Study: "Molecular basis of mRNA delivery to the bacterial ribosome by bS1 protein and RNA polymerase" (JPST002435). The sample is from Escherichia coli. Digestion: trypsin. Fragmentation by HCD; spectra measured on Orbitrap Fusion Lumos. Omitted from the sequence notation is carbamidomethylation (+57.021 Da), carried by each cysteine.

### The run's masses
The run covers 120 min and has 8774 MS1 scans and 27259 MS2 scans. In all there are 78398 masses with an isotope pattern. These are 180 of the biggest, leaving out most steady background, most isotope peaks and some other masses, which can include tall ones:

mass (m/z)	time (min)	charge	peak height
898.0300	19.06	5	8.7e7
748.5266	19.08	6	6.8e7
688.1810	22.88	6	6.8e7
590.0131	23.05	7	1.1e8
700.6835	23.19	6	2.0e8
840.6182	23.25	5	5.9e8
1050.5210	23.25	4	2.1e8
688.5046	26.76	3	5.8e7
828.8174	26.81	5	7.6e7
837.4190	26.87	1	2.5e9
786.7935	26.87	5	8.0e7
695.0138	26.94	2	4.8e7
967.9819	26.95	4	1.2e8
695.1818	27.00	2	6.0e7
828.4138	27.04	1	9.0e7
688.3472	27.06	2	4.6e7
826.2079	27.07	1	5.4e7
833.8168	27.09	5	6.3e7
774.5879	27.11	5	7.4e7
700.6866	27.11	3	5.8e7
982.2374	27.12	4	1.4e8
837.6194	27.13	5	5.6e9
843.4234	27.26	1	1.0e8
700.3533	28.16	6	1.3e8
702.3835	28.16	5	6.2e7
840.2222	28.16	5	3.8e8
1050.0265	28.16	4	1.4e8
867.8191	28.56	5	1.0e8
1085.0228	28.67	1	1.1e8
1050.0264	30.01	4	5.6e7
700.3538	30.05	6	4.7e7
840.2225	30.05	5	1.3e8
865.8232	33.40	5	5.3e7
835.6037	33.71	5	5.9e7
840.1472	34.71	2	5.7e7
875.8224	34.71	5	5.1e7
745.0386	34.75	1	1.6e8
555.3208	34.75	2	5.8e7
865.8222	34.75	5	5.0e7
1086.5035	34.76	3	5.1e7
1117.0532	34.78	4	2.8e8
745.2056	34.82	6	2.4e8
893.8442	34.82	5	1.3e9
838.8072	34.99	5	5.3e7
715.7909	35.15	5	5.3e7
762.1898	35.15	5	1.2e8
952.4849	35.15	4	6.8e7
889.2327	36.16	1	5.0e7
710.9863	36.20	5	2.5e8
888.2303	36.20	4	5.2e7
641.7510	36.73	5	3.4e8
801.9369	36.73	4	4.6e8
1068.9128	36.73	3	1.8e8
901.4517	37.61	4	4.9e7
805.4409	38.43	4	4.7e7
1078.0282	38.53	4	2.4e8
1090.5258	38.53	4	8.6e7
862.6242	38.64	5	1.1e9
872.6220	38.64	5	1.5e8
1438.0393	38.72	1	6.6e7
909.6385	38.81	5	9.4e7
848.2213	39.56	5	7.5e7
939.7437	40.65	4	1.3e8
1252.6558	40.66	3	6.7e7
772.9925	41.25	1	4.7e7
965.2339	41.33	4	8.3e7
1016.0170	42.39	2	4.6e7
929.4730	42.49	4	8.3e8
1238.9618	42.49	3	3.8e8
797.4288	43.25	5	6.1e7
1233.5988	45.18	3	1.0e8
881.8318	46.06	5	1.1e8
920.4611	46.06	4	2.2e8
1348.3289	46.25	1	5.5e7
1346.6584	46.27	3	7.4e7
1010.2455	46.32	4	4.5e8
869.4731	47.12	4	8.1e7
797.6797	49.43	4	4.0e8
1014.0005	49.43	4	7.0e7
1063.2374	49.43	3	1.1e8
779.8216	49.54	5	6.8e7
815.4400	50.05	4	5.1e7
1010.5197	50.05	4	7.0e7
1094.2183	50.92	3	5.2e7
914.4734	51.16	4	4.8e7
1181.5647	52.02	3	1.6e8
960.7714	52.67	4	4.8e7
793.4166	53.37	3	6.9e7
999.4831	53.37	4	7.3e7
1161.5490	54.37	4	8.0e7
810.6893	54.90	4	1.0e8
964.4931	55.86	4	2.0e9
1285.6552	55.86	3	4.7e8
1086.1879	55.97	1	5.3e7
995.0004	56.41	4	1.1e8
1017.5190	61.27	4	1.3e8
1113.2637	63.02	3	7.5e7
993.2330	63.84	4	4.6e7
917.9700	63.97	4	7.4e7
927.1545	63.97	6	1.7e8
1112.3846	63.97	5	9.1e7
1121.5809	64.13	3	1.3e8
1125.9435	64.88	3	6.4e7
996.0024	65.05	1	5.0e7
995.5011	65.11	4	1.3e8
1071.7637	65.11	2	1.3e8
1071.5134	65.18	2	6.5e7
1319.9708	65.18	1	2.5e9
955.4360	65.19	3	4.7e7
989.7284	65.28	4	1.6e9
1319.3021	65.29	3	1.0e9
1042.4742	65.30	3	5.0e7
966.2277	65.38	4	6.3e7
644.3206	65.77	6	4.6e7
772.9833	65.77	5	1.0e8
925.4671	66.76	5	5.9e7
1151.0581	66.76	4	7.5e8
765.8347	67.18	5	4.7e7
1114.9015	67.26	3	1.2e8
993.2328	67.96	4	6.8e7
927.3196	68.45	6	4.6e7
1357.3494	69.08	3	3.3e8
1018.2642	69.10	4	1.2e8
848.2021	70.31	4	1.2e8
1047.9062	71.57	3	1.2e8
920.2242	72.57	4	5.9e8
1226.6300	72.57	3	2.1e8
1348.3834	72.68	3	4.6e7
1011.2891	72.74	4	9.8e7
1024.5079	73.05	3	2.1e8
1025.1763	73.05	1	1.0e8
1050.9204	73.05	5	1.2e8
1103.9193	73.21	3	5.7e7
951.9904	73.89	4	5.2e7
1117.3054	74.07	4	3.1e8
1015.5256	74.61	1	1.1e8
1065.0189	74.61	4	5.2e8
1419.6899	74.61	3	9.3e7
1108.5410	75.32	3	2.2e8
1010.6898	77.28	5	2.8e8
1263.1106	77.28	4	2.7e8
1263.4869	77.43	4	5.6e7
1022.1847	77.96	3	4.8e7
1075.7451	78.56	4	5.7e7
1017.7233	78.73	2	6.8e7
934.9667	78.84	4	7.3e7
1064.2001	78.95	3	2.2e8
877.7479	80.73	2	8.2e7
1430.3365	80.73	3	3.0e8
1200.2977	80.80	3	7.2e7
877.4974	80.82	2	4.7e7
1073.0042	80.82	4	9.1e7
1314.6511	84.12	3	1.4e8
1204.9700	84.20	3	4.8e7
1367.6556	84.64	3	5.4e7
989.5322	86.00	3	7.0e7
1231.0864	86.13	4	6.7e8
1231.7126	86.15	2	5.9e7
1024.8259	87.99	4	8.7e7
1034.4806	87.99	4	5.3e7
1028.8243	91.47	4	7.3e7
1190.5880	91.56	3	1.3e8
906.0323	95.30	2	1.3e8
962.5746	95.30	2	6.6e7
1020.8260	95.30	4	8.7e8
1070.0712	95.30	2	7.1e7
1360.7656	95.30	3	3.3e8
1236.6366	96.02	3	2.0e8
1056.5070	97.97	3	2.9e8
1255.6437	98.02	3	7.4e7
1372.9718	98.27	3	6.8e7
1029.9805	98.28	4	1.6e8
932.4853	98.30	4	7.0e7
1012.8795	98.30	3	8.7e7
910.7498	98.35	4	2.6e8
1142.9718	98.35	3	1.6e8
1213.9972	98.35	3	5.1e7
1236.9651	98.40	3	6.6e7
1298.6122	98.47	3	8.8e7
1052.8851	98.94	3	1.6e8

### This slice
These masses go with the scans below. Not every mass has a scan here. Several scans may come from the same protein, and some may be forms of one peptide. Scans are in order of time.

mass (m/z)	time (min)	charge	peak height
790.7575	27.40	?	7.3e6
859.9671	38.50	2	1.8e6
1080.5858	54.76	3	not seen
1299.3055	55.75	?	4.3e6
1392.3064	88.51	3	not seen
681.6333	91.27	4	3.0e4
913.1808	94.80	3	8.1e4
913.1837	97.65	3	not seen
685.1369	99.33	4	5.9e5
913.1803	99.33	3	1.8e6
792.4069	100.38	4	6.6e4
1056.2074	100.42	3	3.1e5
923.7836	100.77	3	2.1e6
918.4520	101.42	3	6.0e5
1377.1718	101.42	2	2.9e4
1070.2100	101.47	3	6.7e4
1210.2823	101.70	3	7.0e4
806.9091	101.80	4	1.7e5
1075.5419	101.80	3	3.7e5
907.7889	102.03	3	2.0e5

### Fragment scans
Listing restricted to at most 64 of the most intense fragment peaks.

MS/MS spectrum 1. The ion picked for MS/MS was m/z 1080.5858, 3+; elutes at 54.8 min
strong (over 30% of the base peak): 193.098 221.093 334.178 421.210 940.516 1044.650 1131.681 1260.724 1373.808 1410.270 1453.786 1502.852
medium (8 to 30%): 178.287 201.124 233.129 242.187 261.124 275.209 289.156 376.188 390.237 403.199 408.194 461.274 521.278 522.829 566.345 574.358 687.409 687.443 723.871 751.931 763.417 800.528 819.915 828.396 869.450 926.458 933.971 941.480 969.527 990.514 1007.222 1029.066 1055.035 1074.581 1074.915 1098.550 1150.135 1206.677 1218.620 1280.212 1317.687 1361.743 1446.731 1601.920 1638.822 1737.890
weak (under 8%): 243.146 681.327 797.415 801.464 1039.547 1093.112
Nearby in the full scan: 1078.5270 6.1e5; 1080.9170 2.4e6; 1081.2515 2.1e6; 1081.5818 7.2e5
Match: GYLSPYFINKPETGAVELESPFILLADKK, almost certain, 99%
From: Chaperonin GroEL (groEL, P0A6F7)
Fragment assignments: y2+ (275.21), y3+ (390.24), y4+ (461.27), y5+ (574.36), y6+ (687.44), y7+ (800.53), y9+ (1044.65), y9++ (522.83), y10+ (1131.68), y10++ (566.35), y11+ (1260.72), y12+ (1373.81), y12++ (687.41), y13+ (1502.85), y13++ (751.93), y14+ (1601.92), y14++ (801.46), y19++ (1029.07), y20++ (1093.11), y21++ (1150.14), y22++ (1206.68), y23++ (1280.21), y24++ (1361.74), y25++ (1410.27), y26++ (1453.79), y26+++ (969.53), y27+++ (1007.22), b2+ (221.09), b3+ (334.18), b4+ (421.21), b6+ (681.33), b7+ (828.40), b8+ (941.48), b15+ (1638.82), b15++ (819.92), b16+ (1737.89), b16++ (869.45), b17++ (933.97), b18++ (990.51), b19++ (1055.04), b20++ (1098.55), b4-H2O+ (403.20), a2+ (193.10), p-H2O+++ (1074.58), p-NH3+++ (1074.92), int. LS (201.12), int. PY-CO (233.13), int. NK (243.15), int. PY (261.12), int. PYF (408.19), int. PYFI (521.28), int. PYFINK (763.42)

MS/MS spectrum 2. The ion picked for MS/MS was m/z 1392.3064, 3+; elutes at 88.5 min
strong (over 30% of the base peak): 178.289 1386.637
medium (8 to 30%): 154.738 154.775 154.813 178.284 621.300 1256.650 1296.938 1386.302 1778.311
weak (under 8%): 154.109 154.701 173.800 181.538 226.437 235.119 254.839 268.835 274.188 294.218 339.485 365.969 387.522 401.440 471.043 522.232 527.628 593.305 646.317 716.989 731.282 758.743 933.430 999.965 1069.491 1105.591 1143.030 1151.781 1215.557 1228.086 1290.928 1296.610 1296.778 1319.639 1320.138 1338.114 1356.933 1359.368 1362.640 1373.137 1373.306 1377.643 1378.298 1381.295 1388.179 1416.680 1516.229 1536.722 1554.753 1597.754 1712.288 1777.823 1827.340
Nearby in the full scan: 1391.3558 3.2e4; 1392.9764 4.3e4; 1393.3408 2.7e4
Match: EGTPHVMCAYLYDLAGLFSGFYEHCPILSAENEEVR, highly likely, 90%
From: Arginine--tRNA ligase (argS, Q8XCH2)
Fragment assignments: y2+ (274.19), y5+ (646.32), y8+ (933.43), y11+ (1256.65), y12+ (1416.68), y23++ (1319.64), y29++ (1712.29), y30++ (1777.82), y31++ (1827.34), y33+++ (1296.61), b5+ (522.23), b6+ (621.30), y13-NH3+ (1536.72), a6+ (593.31), p-H2O+++ (1386.30), p-NH3+++ (1386.64), y33+++ isotope (1296.94), y23++ isotope (1320.14), y30++ isotope (1778.31)

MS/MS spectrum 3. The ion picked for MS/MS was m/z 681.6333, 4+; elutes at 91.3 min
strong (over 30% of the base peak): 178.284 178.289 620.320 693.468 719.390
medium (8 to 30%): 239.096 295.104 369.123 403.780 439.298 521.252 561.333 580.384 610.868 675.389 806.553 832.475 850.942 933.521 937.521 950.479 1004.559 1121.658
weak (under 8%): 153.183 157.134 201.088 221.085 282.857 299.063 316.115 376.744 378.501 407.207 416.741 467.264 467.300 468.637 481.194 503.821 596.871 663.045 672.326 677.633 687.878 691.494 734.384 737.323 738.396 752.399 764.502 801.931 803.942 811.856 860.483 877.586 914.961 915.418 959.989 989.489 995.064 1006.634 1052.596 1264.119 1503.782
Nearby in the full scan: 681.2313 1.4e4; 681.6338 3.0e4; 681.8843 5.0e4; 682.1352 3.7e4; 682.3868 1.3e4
Match: AGKPLLIIAEDVEGEALATLVVNTMR, almost certain, 99%
From: Chaperonin GroEL (groEL, P0A6F7)
Fragment assignments: y3+ (407.21), y4+ (521.25), y5+ (620.32), y6+ (719.39), y7+ (832.48), y7++ (416.74), y8+ (933.52), y8++ (467.26), y9+ (1004.56), y13++ (687.88), y14+ (1503.78), y14++ (752.40), y15++ (801.93), b5+ (467.30), b6+ (580.38), b7+ (693.47), b8+ (806.55), b8++ (403.78), b9+ (877.59), b9++ (439.30), b10+ (1006.63), b10++ (503.82), b11+ (1121.66), b11++ (561.33), b12++ (610.87), b13++ (675.39), b16++ (803.94), b17++ (860.48), b21++ (1052.60), y17-H2O++ (914.96), y18-H2O++ (950.48), b19-H2O++ (937.52), int. AE (201.09), int. AED (316.12)

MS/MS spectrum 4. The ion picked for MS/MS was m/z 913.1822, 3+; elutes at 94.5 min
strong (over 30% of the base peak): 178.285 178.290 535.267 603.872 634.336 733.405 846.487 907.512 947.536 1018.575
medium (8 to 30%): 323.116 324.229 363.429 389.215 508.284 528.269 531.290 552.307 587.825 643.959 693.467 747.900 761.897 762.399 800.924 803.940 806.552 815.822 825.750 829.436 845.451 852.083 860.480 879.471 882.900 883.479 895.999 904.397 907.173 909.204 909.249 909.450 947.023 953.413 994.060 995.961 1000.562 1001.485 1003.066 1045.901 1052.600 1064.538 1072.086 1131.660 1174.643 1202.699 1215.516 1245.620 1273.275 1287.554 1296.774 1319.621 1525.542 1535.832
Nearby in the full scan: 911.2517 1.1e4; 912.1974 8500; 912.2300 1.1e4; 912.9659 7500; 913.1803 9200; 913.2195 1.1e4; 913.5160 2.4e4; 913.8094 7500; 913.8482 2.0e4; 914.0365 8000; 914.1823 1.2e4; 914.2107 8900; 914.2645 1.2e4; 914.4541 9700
Match: AGKPLLIIAEDVEGEALATLVVNTMR(+14.02), less likely, 35% / anything else, more likely than not, 65%
From: Chaperonin GroEL (groEL, P0A6F7), if the peptide is right
Fragment assignments: y4+ (535.27), y5+ (634.34), y6+ (733.41), y7+ (846.49), y8+ (947.54), y9+ (1018.58), y10+ (1131.66), y11+ (1202.70), b7+ (693.47), b8+ (806.55), b15+ (1535.83), b16++ (803.94), b17++ (860.48), b18++ (896.00), b20++ (1003.07), b21++ (1052.60), y9-H2O+ (1000.56), b20-H2O++ (994.06), p-H2O+++ (907.17), p-NH3+++ (907.51), int. PLL (324.23)

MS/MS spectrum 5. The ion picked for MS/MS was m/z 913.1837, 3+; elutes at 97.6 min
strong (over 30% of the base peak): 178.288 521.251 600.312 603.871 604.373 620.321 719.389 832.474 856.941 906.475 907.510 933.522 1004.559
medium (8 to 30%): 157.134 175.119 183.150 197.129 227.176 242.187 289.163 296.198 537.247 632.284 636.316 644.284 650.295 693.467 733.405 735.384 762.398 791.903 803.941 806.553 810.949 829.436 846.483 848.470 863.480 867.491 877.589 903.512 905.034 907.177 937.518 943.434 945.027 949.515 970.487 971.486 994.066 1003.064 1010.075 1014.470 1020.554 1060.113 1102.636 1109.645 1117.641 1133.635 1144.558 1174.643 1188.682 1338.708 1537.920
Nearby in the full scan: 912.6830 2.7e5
Match: none found

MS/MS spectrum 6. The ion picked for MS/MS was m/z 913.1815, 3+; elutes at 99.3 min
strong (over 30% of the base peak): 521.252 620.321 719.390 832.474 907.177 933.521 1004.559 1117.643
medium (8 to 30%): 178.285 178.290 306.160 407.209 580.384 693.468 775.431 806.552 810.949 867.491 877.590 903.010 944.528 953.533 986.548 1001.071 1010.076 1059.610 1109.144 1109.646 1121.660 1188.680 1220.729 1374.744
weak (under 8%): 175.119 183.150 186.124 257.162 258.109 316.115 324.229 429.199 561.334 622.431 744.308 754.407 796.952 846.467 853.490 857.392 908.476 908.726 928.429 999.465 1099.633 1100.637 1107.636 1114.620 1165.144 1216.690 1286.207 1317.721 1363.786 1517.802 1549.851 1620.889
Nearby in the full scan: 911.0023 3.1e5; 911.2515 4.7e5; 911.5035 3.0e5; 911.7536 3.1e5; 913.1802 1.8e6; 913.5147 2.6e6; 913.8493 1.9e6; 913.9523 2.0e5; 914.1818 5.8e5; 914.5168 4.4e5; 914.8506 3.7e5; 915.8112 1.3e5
Relative to scan 3, this peptide measures about 14.02 Da heavier. The peaks in common include scan 3's b11++, y3+, y4+, y5+, y6+, y7+, y8+ and y9+. Shifted by that mass, divided by the ion's charge: scan 3's b16++ to 810.95, b17++ to 867.49, b21++ to 1059.61, y14+ to 1517.80.
Match: AGKPLLIIAEDVE(+14.02)GEALATLVVNTMR, highly likely, 90%
From: Chaperonin GroEL (groEL, P0A6F7)
Fragment assignments: y1+ (175.12), y2+ (306.16), y3+ (407.21), y4+ (521.25), y5+ (620.32), y6+ (719.39), y7+ (832.47), y8+ (933.52), y9+ (1004.56), y10+ (1117.64), y11+ (1188.68), y12+ (1317.72), y13+ (1374.74), y14+ (1517.80), b3+ (257.16), b6+ (580.38), b7+ (693.47), b8+ (806.55), b9+ (877.59), b11+ (1121.66), b11++ (561.33), b12+ (1220.73), b13+ (1363.79), b15+ (1549.85), b15++ (775.43), b16+ (1620.89), b16++ (810.95), b17++ (867.49), b18++ (903.01), b19++ (953.53), b20++ (1010.08), b21++ (1059.61), b22++ (1109.14), b24++ (1216.69), y9-H2O+ (986.55), y10-H2O+ (1099.63), b19-H2O++ (944.53), b20-H2O++ (1001.07), b22-NH3++ (1100.64), p-H2O+++ (907.18), int. GK (186.12), int. GEA (258.11), int. AED (316.12), int. PLL (324.23), int. IAED (429.20), b22++ isotope (1109.65)

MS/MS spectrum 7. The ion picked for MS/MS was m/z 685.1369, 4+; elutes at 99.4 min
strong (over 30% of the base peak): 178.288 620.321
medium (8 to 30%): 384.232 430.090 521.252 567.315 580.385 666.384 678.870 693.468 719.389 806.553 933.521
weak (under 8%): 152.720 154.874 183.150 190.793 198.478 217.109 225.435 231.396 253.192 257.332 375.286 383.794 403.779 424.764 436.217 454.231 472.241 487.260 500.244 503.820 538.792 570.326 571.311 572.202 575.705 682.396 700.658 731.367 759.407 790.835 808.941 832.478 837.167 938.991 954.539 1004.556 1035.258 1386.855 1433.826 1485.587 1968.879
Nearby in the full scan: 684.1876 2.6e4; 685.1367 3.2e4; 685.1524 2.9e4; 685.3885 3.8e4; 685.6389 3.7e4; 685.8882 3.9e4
Same neutral mass as scan 6, in a different charge state and at about the same time. Shared peaks include that scan's b7+, b8+, y4+, y5+, y6+, y7+, y8+ and y9+.
Match: AGKPLLIIAEDVE(+14.02)GEALATLVVNTMR, more likely than not, 70% / AGKPLLIIAEDVEGE(+14.02)ALATLVVNTMR, less likely, 15% / anything else, less likely, 15%
The site of the modification is ambiguous.
From: Chaperonin GroEL (groEL, P0A6F7)
Fragment assignments (best match): y4+ (521.25), y5+ (620.32), y6+ (719.39), y7+ (832.48), y8+ (933.52), y9+ (1004.56), y14++ (759.41), y15++ (808.94), b6+ (580.39), b7+ (693.47), b8+ (806.55), b8++ (403.78), b10++ (503.82), b13++ (682.40), y13-H2O++ (678.87)

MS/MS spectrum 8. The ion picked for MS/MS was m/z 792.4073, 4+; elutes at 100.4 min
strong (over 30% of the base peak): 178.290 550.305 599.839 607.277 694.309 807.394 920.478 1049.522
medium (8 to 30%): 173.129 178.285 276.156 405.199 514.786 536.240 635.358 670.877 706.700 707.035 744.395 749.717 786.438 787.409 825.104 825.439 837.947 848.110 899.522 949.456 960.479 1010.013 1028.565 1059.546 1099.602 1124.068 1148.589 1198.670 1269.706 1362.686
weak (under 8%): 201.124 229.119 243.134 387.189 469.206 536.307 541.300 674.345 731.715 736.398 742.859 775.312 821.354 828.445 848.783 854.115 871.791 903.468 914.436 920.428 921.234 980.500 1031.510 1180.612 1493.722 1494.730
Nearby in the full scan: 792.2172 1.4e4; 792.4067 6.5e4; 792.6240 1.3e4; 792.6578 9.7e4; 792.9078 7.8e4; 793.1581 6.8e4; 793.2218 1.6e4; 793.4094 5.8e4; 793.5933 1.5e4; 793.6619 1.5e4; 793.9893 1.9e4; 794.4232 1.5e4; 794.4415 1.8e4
Match: SITKDQIIEAVAAM(+15.99)SVMDVVELISAMEEK, highly likely, 90% / SITKDQIIEAVAAMSVM(+15.99)DVVELISAMEEK, less likely, 10%
The site of the modification is ambiguous.
From: Large ribosomal subunit protein bL12 (rplL, P0A7K4)
Fragment assignments (best match): y2+ (276.16), y3+ (405.20), y4+ (536.24), y5+ (607.28), y6+ (694.31), y7+ (807.39), y8+ (920.48), y9+ (1049.52), y10+ (1148.59), y12+ (1362.69), y13+ (1493.72), y17++ (949.46), b2+ (201.12), b7+ (786.44), b8+ (899.52), b9+ (1028.57), b9++ (514.79), b10+ (1099.60), b10++ (550.31), b11+ (1198.67), b11++ (599.84), b12+ (1269.71), b12++ (635.36), b13++ (670.88), b14++ (744.40), b18++ (960.48), b19++ (1010.01), b20++ (1059.55), b21++ (1124.07), b22++ (1180.61), y3-H2O+ (387.19), y9-H2O+ (1031.51), b10-H2O++ (541.30), b16-H2O++ (828.45), a2+ (173.13), int. VE (229.12), int. IE (243.13), y13+ isotope (1494.73)

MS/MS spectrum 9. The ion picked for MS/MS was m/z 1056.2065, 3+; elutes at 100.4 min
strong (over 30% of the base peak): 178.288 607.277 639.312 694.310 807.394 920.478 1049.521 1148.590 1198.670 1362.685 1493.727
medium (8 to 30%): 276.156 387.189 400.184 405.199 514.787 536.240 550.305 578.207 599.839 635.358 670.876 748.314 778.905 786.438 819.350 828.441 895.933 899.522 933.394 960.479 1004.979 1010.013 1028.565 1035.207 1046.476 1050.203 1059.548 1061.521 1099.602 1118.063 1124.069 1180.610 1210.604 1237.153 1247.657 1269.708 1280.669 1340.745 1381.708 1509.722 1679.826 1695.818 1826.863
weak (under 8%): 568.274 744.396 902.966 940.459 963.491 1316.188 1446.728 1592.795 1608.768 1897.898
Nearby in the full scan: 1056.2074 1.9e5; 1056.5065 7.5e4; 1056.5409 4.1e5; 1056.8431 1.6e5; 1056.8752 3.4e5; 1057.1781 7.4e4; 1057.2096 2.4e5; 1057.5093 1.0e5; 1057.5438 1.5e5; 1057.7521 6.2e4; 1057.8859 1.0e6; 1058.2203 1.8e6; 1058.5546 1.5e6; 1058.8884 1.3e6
Same neutral mass as scan 8, in a different charge state and at about the same time. Recurring here: that scan's y5+, y6+, y7+, y8+, y9+, y10+, y12+ and y13+.
Match: SITKDQIIEAVAAM(+15.99)SVMDVVELISAMEEK, almost certain, 98%
From: Large ribosomal subunit protein bL12 (rplL, P0A7K4)
Fragment assignments: y2+ (276.16), y3+ (405.20), y4+ (536.24), y5+ (607.28), y6+ (694.31), y7+ (807.39), y8+ (920.48), y9+ (1049.52), y10+ (1148.59), y11+ (1247.66), y12+ (1362.69), y13+ (1493.73), y14+ (1592.80), y15+ (1679.83), y16+ (1826.86), y17+ (1897.90), b7+ (786.44), b8+ (899.52), b9+ (1028.57), b9++ (514.79), b10+ (1099.60), b10++ (550.31), b11+ (1198.67), b11++ (599.84), b12+ (1269.71), b12++ (635.36), b13+ (1340.75), b13++ (670.88), b14++ (744.40), b17++ (902.97), b18++ (960.48), b19++ (1010.01), b20++ (1059.55), b21++ (1124.07), b22++ (1180.61), b23++ (1237.15), b24++ (1280.67), b25++ (1316.19), b26++ (1381.71), y3-H2O+ (387.19), y20-NH3++ (1061.52), b15-H2O++ (778.91), b16-H2O++ (828.44), p-H2O+++ (1050.20)
Likely co-fragmented peptide: AAGEAPAAPQVTAEDASASLAELLNAGLGGSDNE, 3+, precursor 1056.51. Ions: b5+ (400.18), b7+ (568.27), y6+ (578.21), b8+ (639.31), y8+ (748.31), y9+ (819.35), y10+ (933.39), b11+ (963.49), y11+ (1046.48)

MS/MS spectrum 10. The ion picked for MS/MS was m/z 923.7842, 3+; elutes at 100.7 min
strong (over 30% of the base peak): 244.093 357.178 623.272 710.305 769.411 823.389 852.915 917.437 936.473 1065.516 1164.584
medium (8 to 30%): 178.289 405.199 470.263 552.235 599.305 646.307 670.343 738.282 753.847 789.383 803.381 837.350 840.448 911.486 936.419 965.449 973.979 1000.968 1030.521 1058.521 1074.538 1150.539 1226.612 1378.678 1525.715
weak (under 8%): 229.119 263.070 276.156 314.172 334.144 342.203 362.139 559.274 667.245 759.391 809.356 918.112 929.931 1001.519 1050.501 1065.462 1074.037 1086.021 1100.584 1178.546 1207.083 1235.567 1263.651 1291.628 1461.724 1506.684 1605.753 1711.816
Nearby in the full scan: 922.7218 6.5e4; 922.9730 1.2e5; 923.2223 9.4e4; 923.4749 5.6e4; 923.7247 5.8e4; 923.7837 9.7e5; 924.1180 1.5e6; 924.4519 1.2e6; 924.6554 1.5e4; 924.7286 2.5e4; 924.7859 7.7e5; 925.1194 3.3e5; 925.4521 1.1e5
Match: DQIIEAVAAM(+31.99)SVMDVVELISAM(+15.99)EEK, more likely than not, 70% / DQIIEAVAAMSVM(+31.99)DVVELISAM(+15.99)EEK, less likely, 20%
The site of the modification is ambiguous.
From: Large ribosomal subunit protein bL12 (rplL, P0A7K4)
Fragment assignments (best match): y2+ (276.16), y3+ (405.20), y4+ (552.24), y5+ (623.27), y6+ (710.31), y7+ (823.39), y8+ (936.47), y9+ (1065.52), y10+ (1164.58), y11+ (1263.65), y12+ (1378.68), y16++ (929.93), y17++ (965.45), y18++ (1000.97), y19++ (1050.50), y20++ (1086.02), y21++ (1150.54), y22++ (1207.08), b2+ (244.09), b3+ (357.18), b4+ (470.26), b5+ (599.31), b6+ (670.34), b7+ (769.41), b8+ (840.45), b9+ (911.49), b14+ (1506.68), b15+ (1605.75), y5-CH4SO+ (559.27), y6-CH4SO+ (646.31), y7-CH4SO+ (759.39), y9-CH4SO+ (1001.52), y10-CH4SO+ (1100.58), p-NH3+++ (918.11), int. VE (229.12), int. IEA (314.17), int. VEL (342.20)

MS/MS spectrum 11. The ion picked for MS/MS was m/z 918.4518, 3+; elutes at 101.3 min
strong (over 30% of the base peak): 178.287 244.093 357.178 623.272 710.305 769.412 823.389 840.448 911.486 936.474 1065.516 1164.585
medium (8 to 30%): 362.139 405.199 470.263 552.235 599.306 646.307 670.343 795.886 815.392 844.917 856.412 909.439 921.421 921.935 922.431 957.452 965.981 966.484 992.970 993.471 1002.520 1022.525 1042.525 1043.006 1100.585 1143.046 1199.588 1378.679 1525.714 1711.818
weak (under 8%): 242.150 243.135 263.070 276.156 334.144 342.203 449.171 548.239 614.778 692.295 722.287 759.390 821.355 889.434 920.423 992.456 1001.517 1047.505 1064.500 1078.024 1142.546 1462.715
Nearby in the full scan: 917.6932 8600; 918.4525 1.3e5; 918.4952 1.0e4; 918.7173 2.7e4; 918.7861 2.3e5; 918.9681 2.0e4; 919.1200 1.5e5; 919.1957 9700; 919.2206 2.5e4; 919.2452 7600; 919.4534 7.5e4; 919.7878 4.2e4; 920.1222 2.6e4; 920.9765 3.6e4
Match: DQIIEAVAAMSVM(+15.99)DVVELISAM(+15.99)EEK, almost certain, 99%
From: Large ribosomal subunit protein bL12 (rplL, P0A7K4)
Fragment assignments: y2+ (276.16), y3+ (405.20), y4+ (552.24), y5+ (623.27), y6+ (710.31), y7+ (823.39), y8+ (936.47), y9+ (1065.52), y10+ (1164.59), y12+ (1378.68), y13+ (1525.71), y15+ (1711.82), y15++ (856.41), y16++ (921.94), y17++ (957.45), y18++ (992.97), y20++ (1078.02), y21++ (1142.55), b2+ (244.09), b3+ (357.18), b4+ (470.26), b5+ (599.31), b6+ (670.34), b7+ (769.41), b8+ (840.45), b9+ (911.49), b10+ (1042.53), y6-CH4SO+ (646.31), y6-H2O+ (692.30), y7-CH4SO+ (759.39), y9-CH4SO+ (1001.52), y9-H2O+ (1047.51), y10-CH4SO+ (1100.59), int. QI (242.15), int. IE (243.14), int. M(+15.99)D (263.07), int. SVM(+15.99) (334.14), int. VEL (342.20), int. VM(+15.99)D (362.14), int. SVM(+15.99)D (449.17), y16++ isotope (922.43), y18++ isotope (993.47), y21++ isotope (1143.05)

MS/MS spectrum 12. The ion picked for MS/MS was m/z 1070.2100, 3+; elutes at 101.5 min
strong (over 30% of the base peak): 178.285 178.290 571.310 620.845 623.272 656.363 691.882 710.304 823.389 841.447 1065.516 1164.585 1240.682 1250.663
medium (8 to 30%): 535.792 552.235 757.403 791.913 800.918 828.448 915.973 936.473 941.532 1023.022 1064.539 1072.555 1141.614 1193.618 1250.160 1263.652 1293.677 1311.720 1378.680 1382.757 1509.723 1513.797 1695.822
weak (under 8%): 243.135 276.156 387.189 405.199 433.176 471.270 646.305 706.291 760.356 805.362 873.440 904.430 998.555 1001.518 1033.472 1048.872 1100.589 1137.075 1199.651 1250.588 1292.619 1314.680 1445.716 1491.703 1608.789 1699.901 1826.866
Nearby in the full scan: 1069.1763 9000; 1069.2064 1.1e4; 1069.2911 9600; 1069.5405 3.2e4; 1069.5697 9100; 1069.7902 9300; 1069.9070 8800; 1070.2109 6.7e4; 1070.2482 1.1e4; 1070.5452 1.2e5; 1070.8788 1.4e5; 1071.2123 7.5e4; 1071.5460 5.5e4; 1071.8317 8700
Relative to scan 8, this peptide measures about 42.01 Da heavier. Recurring here: scan 8's y2+ and y3+. Shifted by that mass, divided by the ion's charge: that scan's b2+ to 243.14, b7+ to 828.45, b8+ to 941.53, b9++ to 535.79, b10+ to 1141.61.
Match: (+42.01)-SITKDQIIEAVAAMSVMDVVELISAM(+15.99)EEK, almost certain, 99%
From: Large ribosomal subunit protein bL12 (rplL, P0A7K4)
Fragment assignments: y2+ (276.16), y3+ (405.20), y4+ (552.24), y5+ (623.27), y6+ (710.30), y7+ (823.39), y8+ (936.47), y9+ (1065.52), y10+ (1164.59), y11+ (1263.65), y12+ (1378.68), y13+ (1509.72), y14+ (1608.79), y15+ (1695.82), y16+ (1826.87), b2+ (243.14), b7+ (828.45), b8+ (941.53), b8++ (471.27), b9++ (535.79), b10+ (1141.61), b10++ (571.31), b11+ (1240.68), b11++ (620.85), b12+ (1311.72), b12++ (656.36), b13+ (1382.76), b13++ (691.88), b14+ (1513.80), b14++ (757.40), b15++ (800.92), b16+ (1699.90), b17++ (915.97), b19++ (1023.02), b20++ (1072.56), b21++ (1137.08), b22++ (1193.62), b23++ (1250.16), b24++ (1293.68), y3-H2O+ (387.19), y6-CH4SO+ (646.31), y9-CH4SO+ (1001.52), y10-CH4SO+ (1100.59), y11-CH4SO+ (1199.65), y12-CH4SO+ (1314.68), y13-CH4SO+ (1445.72), y13-H2O+ (1491.70), b15-H2O++ (791.91), b16-H2O++ (841.45), p-CH4SO+++ (1048.87), p-NH3+++ (1064.54), int. SVMD (433.18), b23++ isotope (1250.66)

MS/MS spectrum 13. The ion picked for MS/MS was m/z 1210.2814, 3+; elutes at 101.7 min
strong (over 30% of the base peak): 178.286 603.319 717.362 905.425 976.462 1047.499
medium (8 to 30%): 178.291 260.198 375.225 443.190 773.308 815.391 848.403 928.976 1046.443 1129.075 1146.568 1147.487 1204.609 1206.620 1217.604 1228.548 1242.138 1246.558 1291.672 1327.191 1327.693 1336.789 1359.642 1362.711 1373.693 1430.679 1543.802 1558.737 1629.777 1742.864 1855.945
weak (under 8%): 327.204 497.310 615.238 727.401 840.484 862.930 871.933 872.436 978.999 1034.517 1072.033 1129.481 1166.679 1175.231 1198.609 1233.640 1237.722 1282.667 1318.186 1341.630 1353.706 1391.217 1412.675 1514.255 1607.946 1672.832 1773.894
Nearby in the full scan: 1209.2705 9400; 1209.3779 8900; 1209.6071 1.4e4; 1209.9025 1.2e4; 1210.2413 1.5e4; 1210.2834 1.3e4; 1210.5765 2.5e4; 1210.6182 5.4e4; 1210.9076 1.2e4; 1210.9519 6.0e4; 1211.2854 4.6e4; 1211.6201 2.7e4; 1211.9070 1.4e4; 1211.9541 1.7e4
Match: ANDAAGDGTTTATVLAQAIITEGLK(+27.99)AVAAGMNPMDLK, highly likely, 90%
From: Chaperonin GroEL (groEL, P0A6F7)
Fragment assignments: y2+ (260.20), y3+ (375.23), y5+ (603.32), y6+ (717.36), y7+ (848.40), y8+ (905.43), y9+ (976.46), y10+ (1047.50), y11+ (1146.57), y12+ (1217.60), y13+ (1373.69), y15+ (1543.80), y16+ (1672.83), y17+ (1773.89), b5+ (443.19), b7+ (615.24), b9+ (773.31), b12+ (1046.44), b13+ (1147.49), b14+ (1246.56), b15+ (1359.64), b16+ (1430.68), b17+ (1558.74), b18+ (1629.78), b19+ (1742.86), b20+ (1855.95), b25++ (1206.62), b26++ (1242.14), b27++ (1291.67), b28++ (1327.19), b29++ (1362.71), b30++ (1391.22), b13-H2O+ (1129.48), b14-H2O+ (1228.55), b15-H2O+ (1341.63), b16-H2O+ (1412.68), b27-H2O++ (1282.67), b28-H2O++ (1318.19), b29-H2O++ (1353.71), p-NH3+++ (1204.61), int. GLK(+27.99) (327.20), b28++ isotope (1327.69)

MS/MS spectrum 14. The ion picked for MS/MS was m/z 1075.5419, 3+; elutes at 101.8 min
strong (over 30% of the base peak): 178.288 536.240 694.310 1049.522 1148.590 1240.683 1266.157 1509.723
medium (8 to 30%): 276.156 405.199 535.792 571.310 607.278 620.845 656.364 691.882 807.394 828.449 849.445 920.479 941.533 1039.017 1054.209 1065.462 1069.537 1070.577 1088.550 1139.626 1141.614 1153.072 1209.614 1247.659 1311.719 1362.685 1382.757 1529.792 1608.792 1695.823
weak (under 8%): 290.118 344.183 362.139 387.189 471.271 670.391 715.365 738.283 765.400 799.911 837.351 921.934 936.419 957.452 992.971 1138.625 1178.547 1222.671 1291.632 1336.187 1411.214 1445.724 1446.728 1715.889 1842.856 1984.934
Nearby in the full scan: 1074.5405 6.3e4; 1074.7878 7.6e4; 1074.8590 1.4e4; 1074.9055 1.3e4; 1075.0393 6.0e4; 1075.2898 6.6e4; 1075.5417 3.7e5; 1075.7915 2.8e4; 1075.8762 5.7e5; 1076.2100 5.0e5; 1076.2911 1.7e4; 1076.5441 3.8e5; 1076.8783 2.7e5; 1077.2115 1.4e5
Relative to scan 12, the neutral mass is about 16.00 Da heavier. The peaks in common include that scan's b12++, b13+, b13++, y2+, y3+, y13+, y14+ and y15+. Moved by the same mass, divided by the ion's charge: that scan's b14+ to 1529.79, b14++ to 765.40, b16+ to 1715.89, y16+ to 1842.86.
Match: (+42.01)-SITKDQIIEAVAAM(+15.99)SVM(+15.99)DVVELISAMEEK, almost certain, 99%
From: Large ribosomal subunit protein bL12 (rplL, P0A7K4)
Fragment assignments: y2+ (276.16), y3+ (405.20), y4+ (536.24), y5+ (607.28), y6+ (694.31), y7+ (807.39), y8+ (920.48), y9+ (1049.52), y10+ (1148.59), y11+ (1247.66), y12+ (1362.69), y13+ (1509.72), y14+ (1608.79), y15+ (1695.82), y16+ (1842.86), y16++ (921.93), y17++ (957.45), y18+ (1984.93), y18++ (992.97), b3+ (344.18), b6+ (715.37), b7+ (828.45), b8+ (941.53), b8++ (471.27), b9+ (1070.58), b9++ (535.79), b10+ (1141.61), b10++ (571.31), b11+ (1240.68), b11++ (620.85), b12+ (1311.72), b12++ (656.36), b13+ (1382.76), b13++ (691.88), b14+ (1529.79), b14++ (765.40), b16+ (1715.89), b19++ (1039.02), b20++ (1088.55), b21++ (1153.07), b22++ (1209.61), b23++ (1266.16), y3-H2O+ (387.19), y13-CH4SO+ (1445.72), b11-H2O+ (1222.67), b15-H2O++ (799.91), b16-H2O++ (849.45), b25-H2O++ (1336.19), p-CH4SO+++ (1054.21), p-H2O+++ (1069.54), int. AAM(+15.99) (290.12), int. VM(+15.99)D (362.14), y13-CH4SO+ isotope (1446.73)

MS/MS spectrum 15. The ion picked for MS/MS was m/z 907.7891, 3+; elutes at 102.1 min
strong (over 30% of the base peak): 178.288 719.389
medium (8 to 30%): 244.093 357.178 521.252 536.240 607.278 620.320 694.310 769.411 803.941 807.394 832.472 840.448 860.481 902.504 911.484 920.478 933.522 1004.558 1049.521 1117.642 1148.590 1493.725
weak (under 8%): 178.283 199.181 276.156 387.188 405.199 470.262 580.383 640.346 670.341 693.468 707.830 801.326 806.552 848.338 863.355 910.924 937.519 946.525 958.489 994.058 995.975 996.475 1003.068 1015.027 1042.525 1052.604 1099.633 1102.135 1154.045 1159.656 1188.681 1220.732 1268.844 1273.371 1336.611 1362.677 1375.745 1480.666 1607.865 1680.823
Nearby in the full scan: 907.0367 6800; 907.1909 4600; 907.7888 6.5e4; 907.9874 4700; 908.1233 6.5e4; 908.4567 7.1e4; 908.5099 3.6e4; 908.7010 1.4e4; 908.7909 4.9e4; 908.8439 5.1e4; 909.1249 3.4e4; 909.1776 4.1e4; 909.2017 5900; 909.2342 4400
Against scan 11, this peptide measures about 31.99 Da lighter. The peaks in common include scan 11's b4+, b6+, b7+, b8+, b9+, b10+, y2+ and y3+. Moved by the same mass: scan 11's y13+ to 1493.73.
Match: DQIIEAVAAMSVMDVVELISAMEEK, almost certain, 99%
From: Large ribosomal subunit protein bL12 (rplL, P0A7K4)
Fragment assignments: y2+ (276.16), y3+ (405.20), y4+ (536.24), y5+ (607.28), y6+ (694.31), y7+ (807.39), y8+ (920.48), y9+ (1049.52), y10+ (1148.59), y12+ (1362.68), y13+ (1493.73), b2+ (244.09), b3+ (357.18), b4+ (470.26), b6+ (670.34), b7+ (769.41), b8+ (840.45), b9+ (911.48), b10+ (1042.53), y3-H2O+ (387.19)
Likely co-fragmented peptide: AGKPLLIIAEDVEGEALATLVVNTMR, 3+, precursor 908.51. Ions: y4+ (521.25), b6+ (580.38), y5+ (620.32), b7+ (693.47), y6+ (719.39), b8+ (806.55), y7+ (832.47), y8+ (933.52), y9+ (1004.56), y10+ (1117.64), y11+ (1188.68), b12+ (1220.73)

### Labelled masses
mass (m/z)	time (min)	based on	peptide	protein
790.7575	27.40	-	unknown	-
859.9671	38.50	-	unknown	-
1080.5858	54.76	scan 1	GYLSPYFINKPETGAVELESPFILLADKK	groEL
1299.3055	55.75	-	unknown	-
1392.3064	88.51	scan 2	EGTPHVMCAYLYDLAGLFSGFYEHCPILSAENEEVR	argS
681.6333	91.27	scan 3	AGKPLLIIAEDVEGEALATLVVNTMR	groEL
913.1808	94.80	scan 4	AGKPLLIIAEDVEGEALATLVVNTMR(+14.02) (only a guess)	groEL, if the peptide is right
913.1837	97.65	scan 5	unknown	-
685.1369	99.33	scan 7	AGKPLLIIAEDVE(+14.02)GEALATLVVNTMR (site uncertain)	groEL
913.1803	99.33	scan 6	AGKPLLIIAEDVE(+14.02)GEALATLVVNTMR	groEL
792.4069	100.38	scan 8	SITKDQIIEAVAAM(+15.99)SVMDVVELISAMEEK (site uncertain)	rplL
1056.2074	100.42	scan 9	SITKDQIIEAVAAM(+15.99)SVMDVVELISAMEEK	rplL
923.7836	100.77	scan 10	DQIIEAVAAM(+31.99)SVMDVVELISAM(+15.99)EEK (site uncertain)	rplL
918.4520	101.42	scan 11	DQIIEAVAAMSVM(+15.99)DVVELISAM(+15.99)EEK	rplL
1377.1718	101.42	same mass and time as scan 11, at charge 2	DQIIEAVAAMSVM(+15.99)DVVELISAM(+15.99)EEK	rplL
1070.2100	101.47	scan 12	(+42.01)-SITKDQIIEAVAAMSVMDVVELISAM(+15.99)EEK	rplL
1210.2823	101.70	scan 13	ANDAAGDGTTTATVLAQAIITEGLK(+27.99)AVAAGMNPMDLK	groEL
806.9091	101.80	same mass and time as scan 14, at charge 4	(+42.01)-SITKDQIIEAVAAM(+15.99)SVM(+15.99)DVVELISAMEEK	rplL
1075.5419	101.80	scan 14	(+42.01)-SITKDQIIEAVAAM(+15.99)SVM(+15.99)DVVELISAMEEK	rplL
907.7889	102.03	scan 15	DQIIEAVAAMSVMDVVELISAMEEK	rplL

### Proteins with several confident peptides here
- Scans 1, 3, 6, 7 and 13: 3 peptides of Chaperonin GroEL (groEL, P0A6F7). These scans cover residues 81-117, 198-226 and 243-268 of its 548 residues. Scan 4 may belong here too.
- Scans 8, 9, 10, 11, 12, 14 and 15: 2 peptides of Large ribosomal subunit protein bL12 (rplL, P0A7K4). These scans cover residues 2-30 of its 121 residues.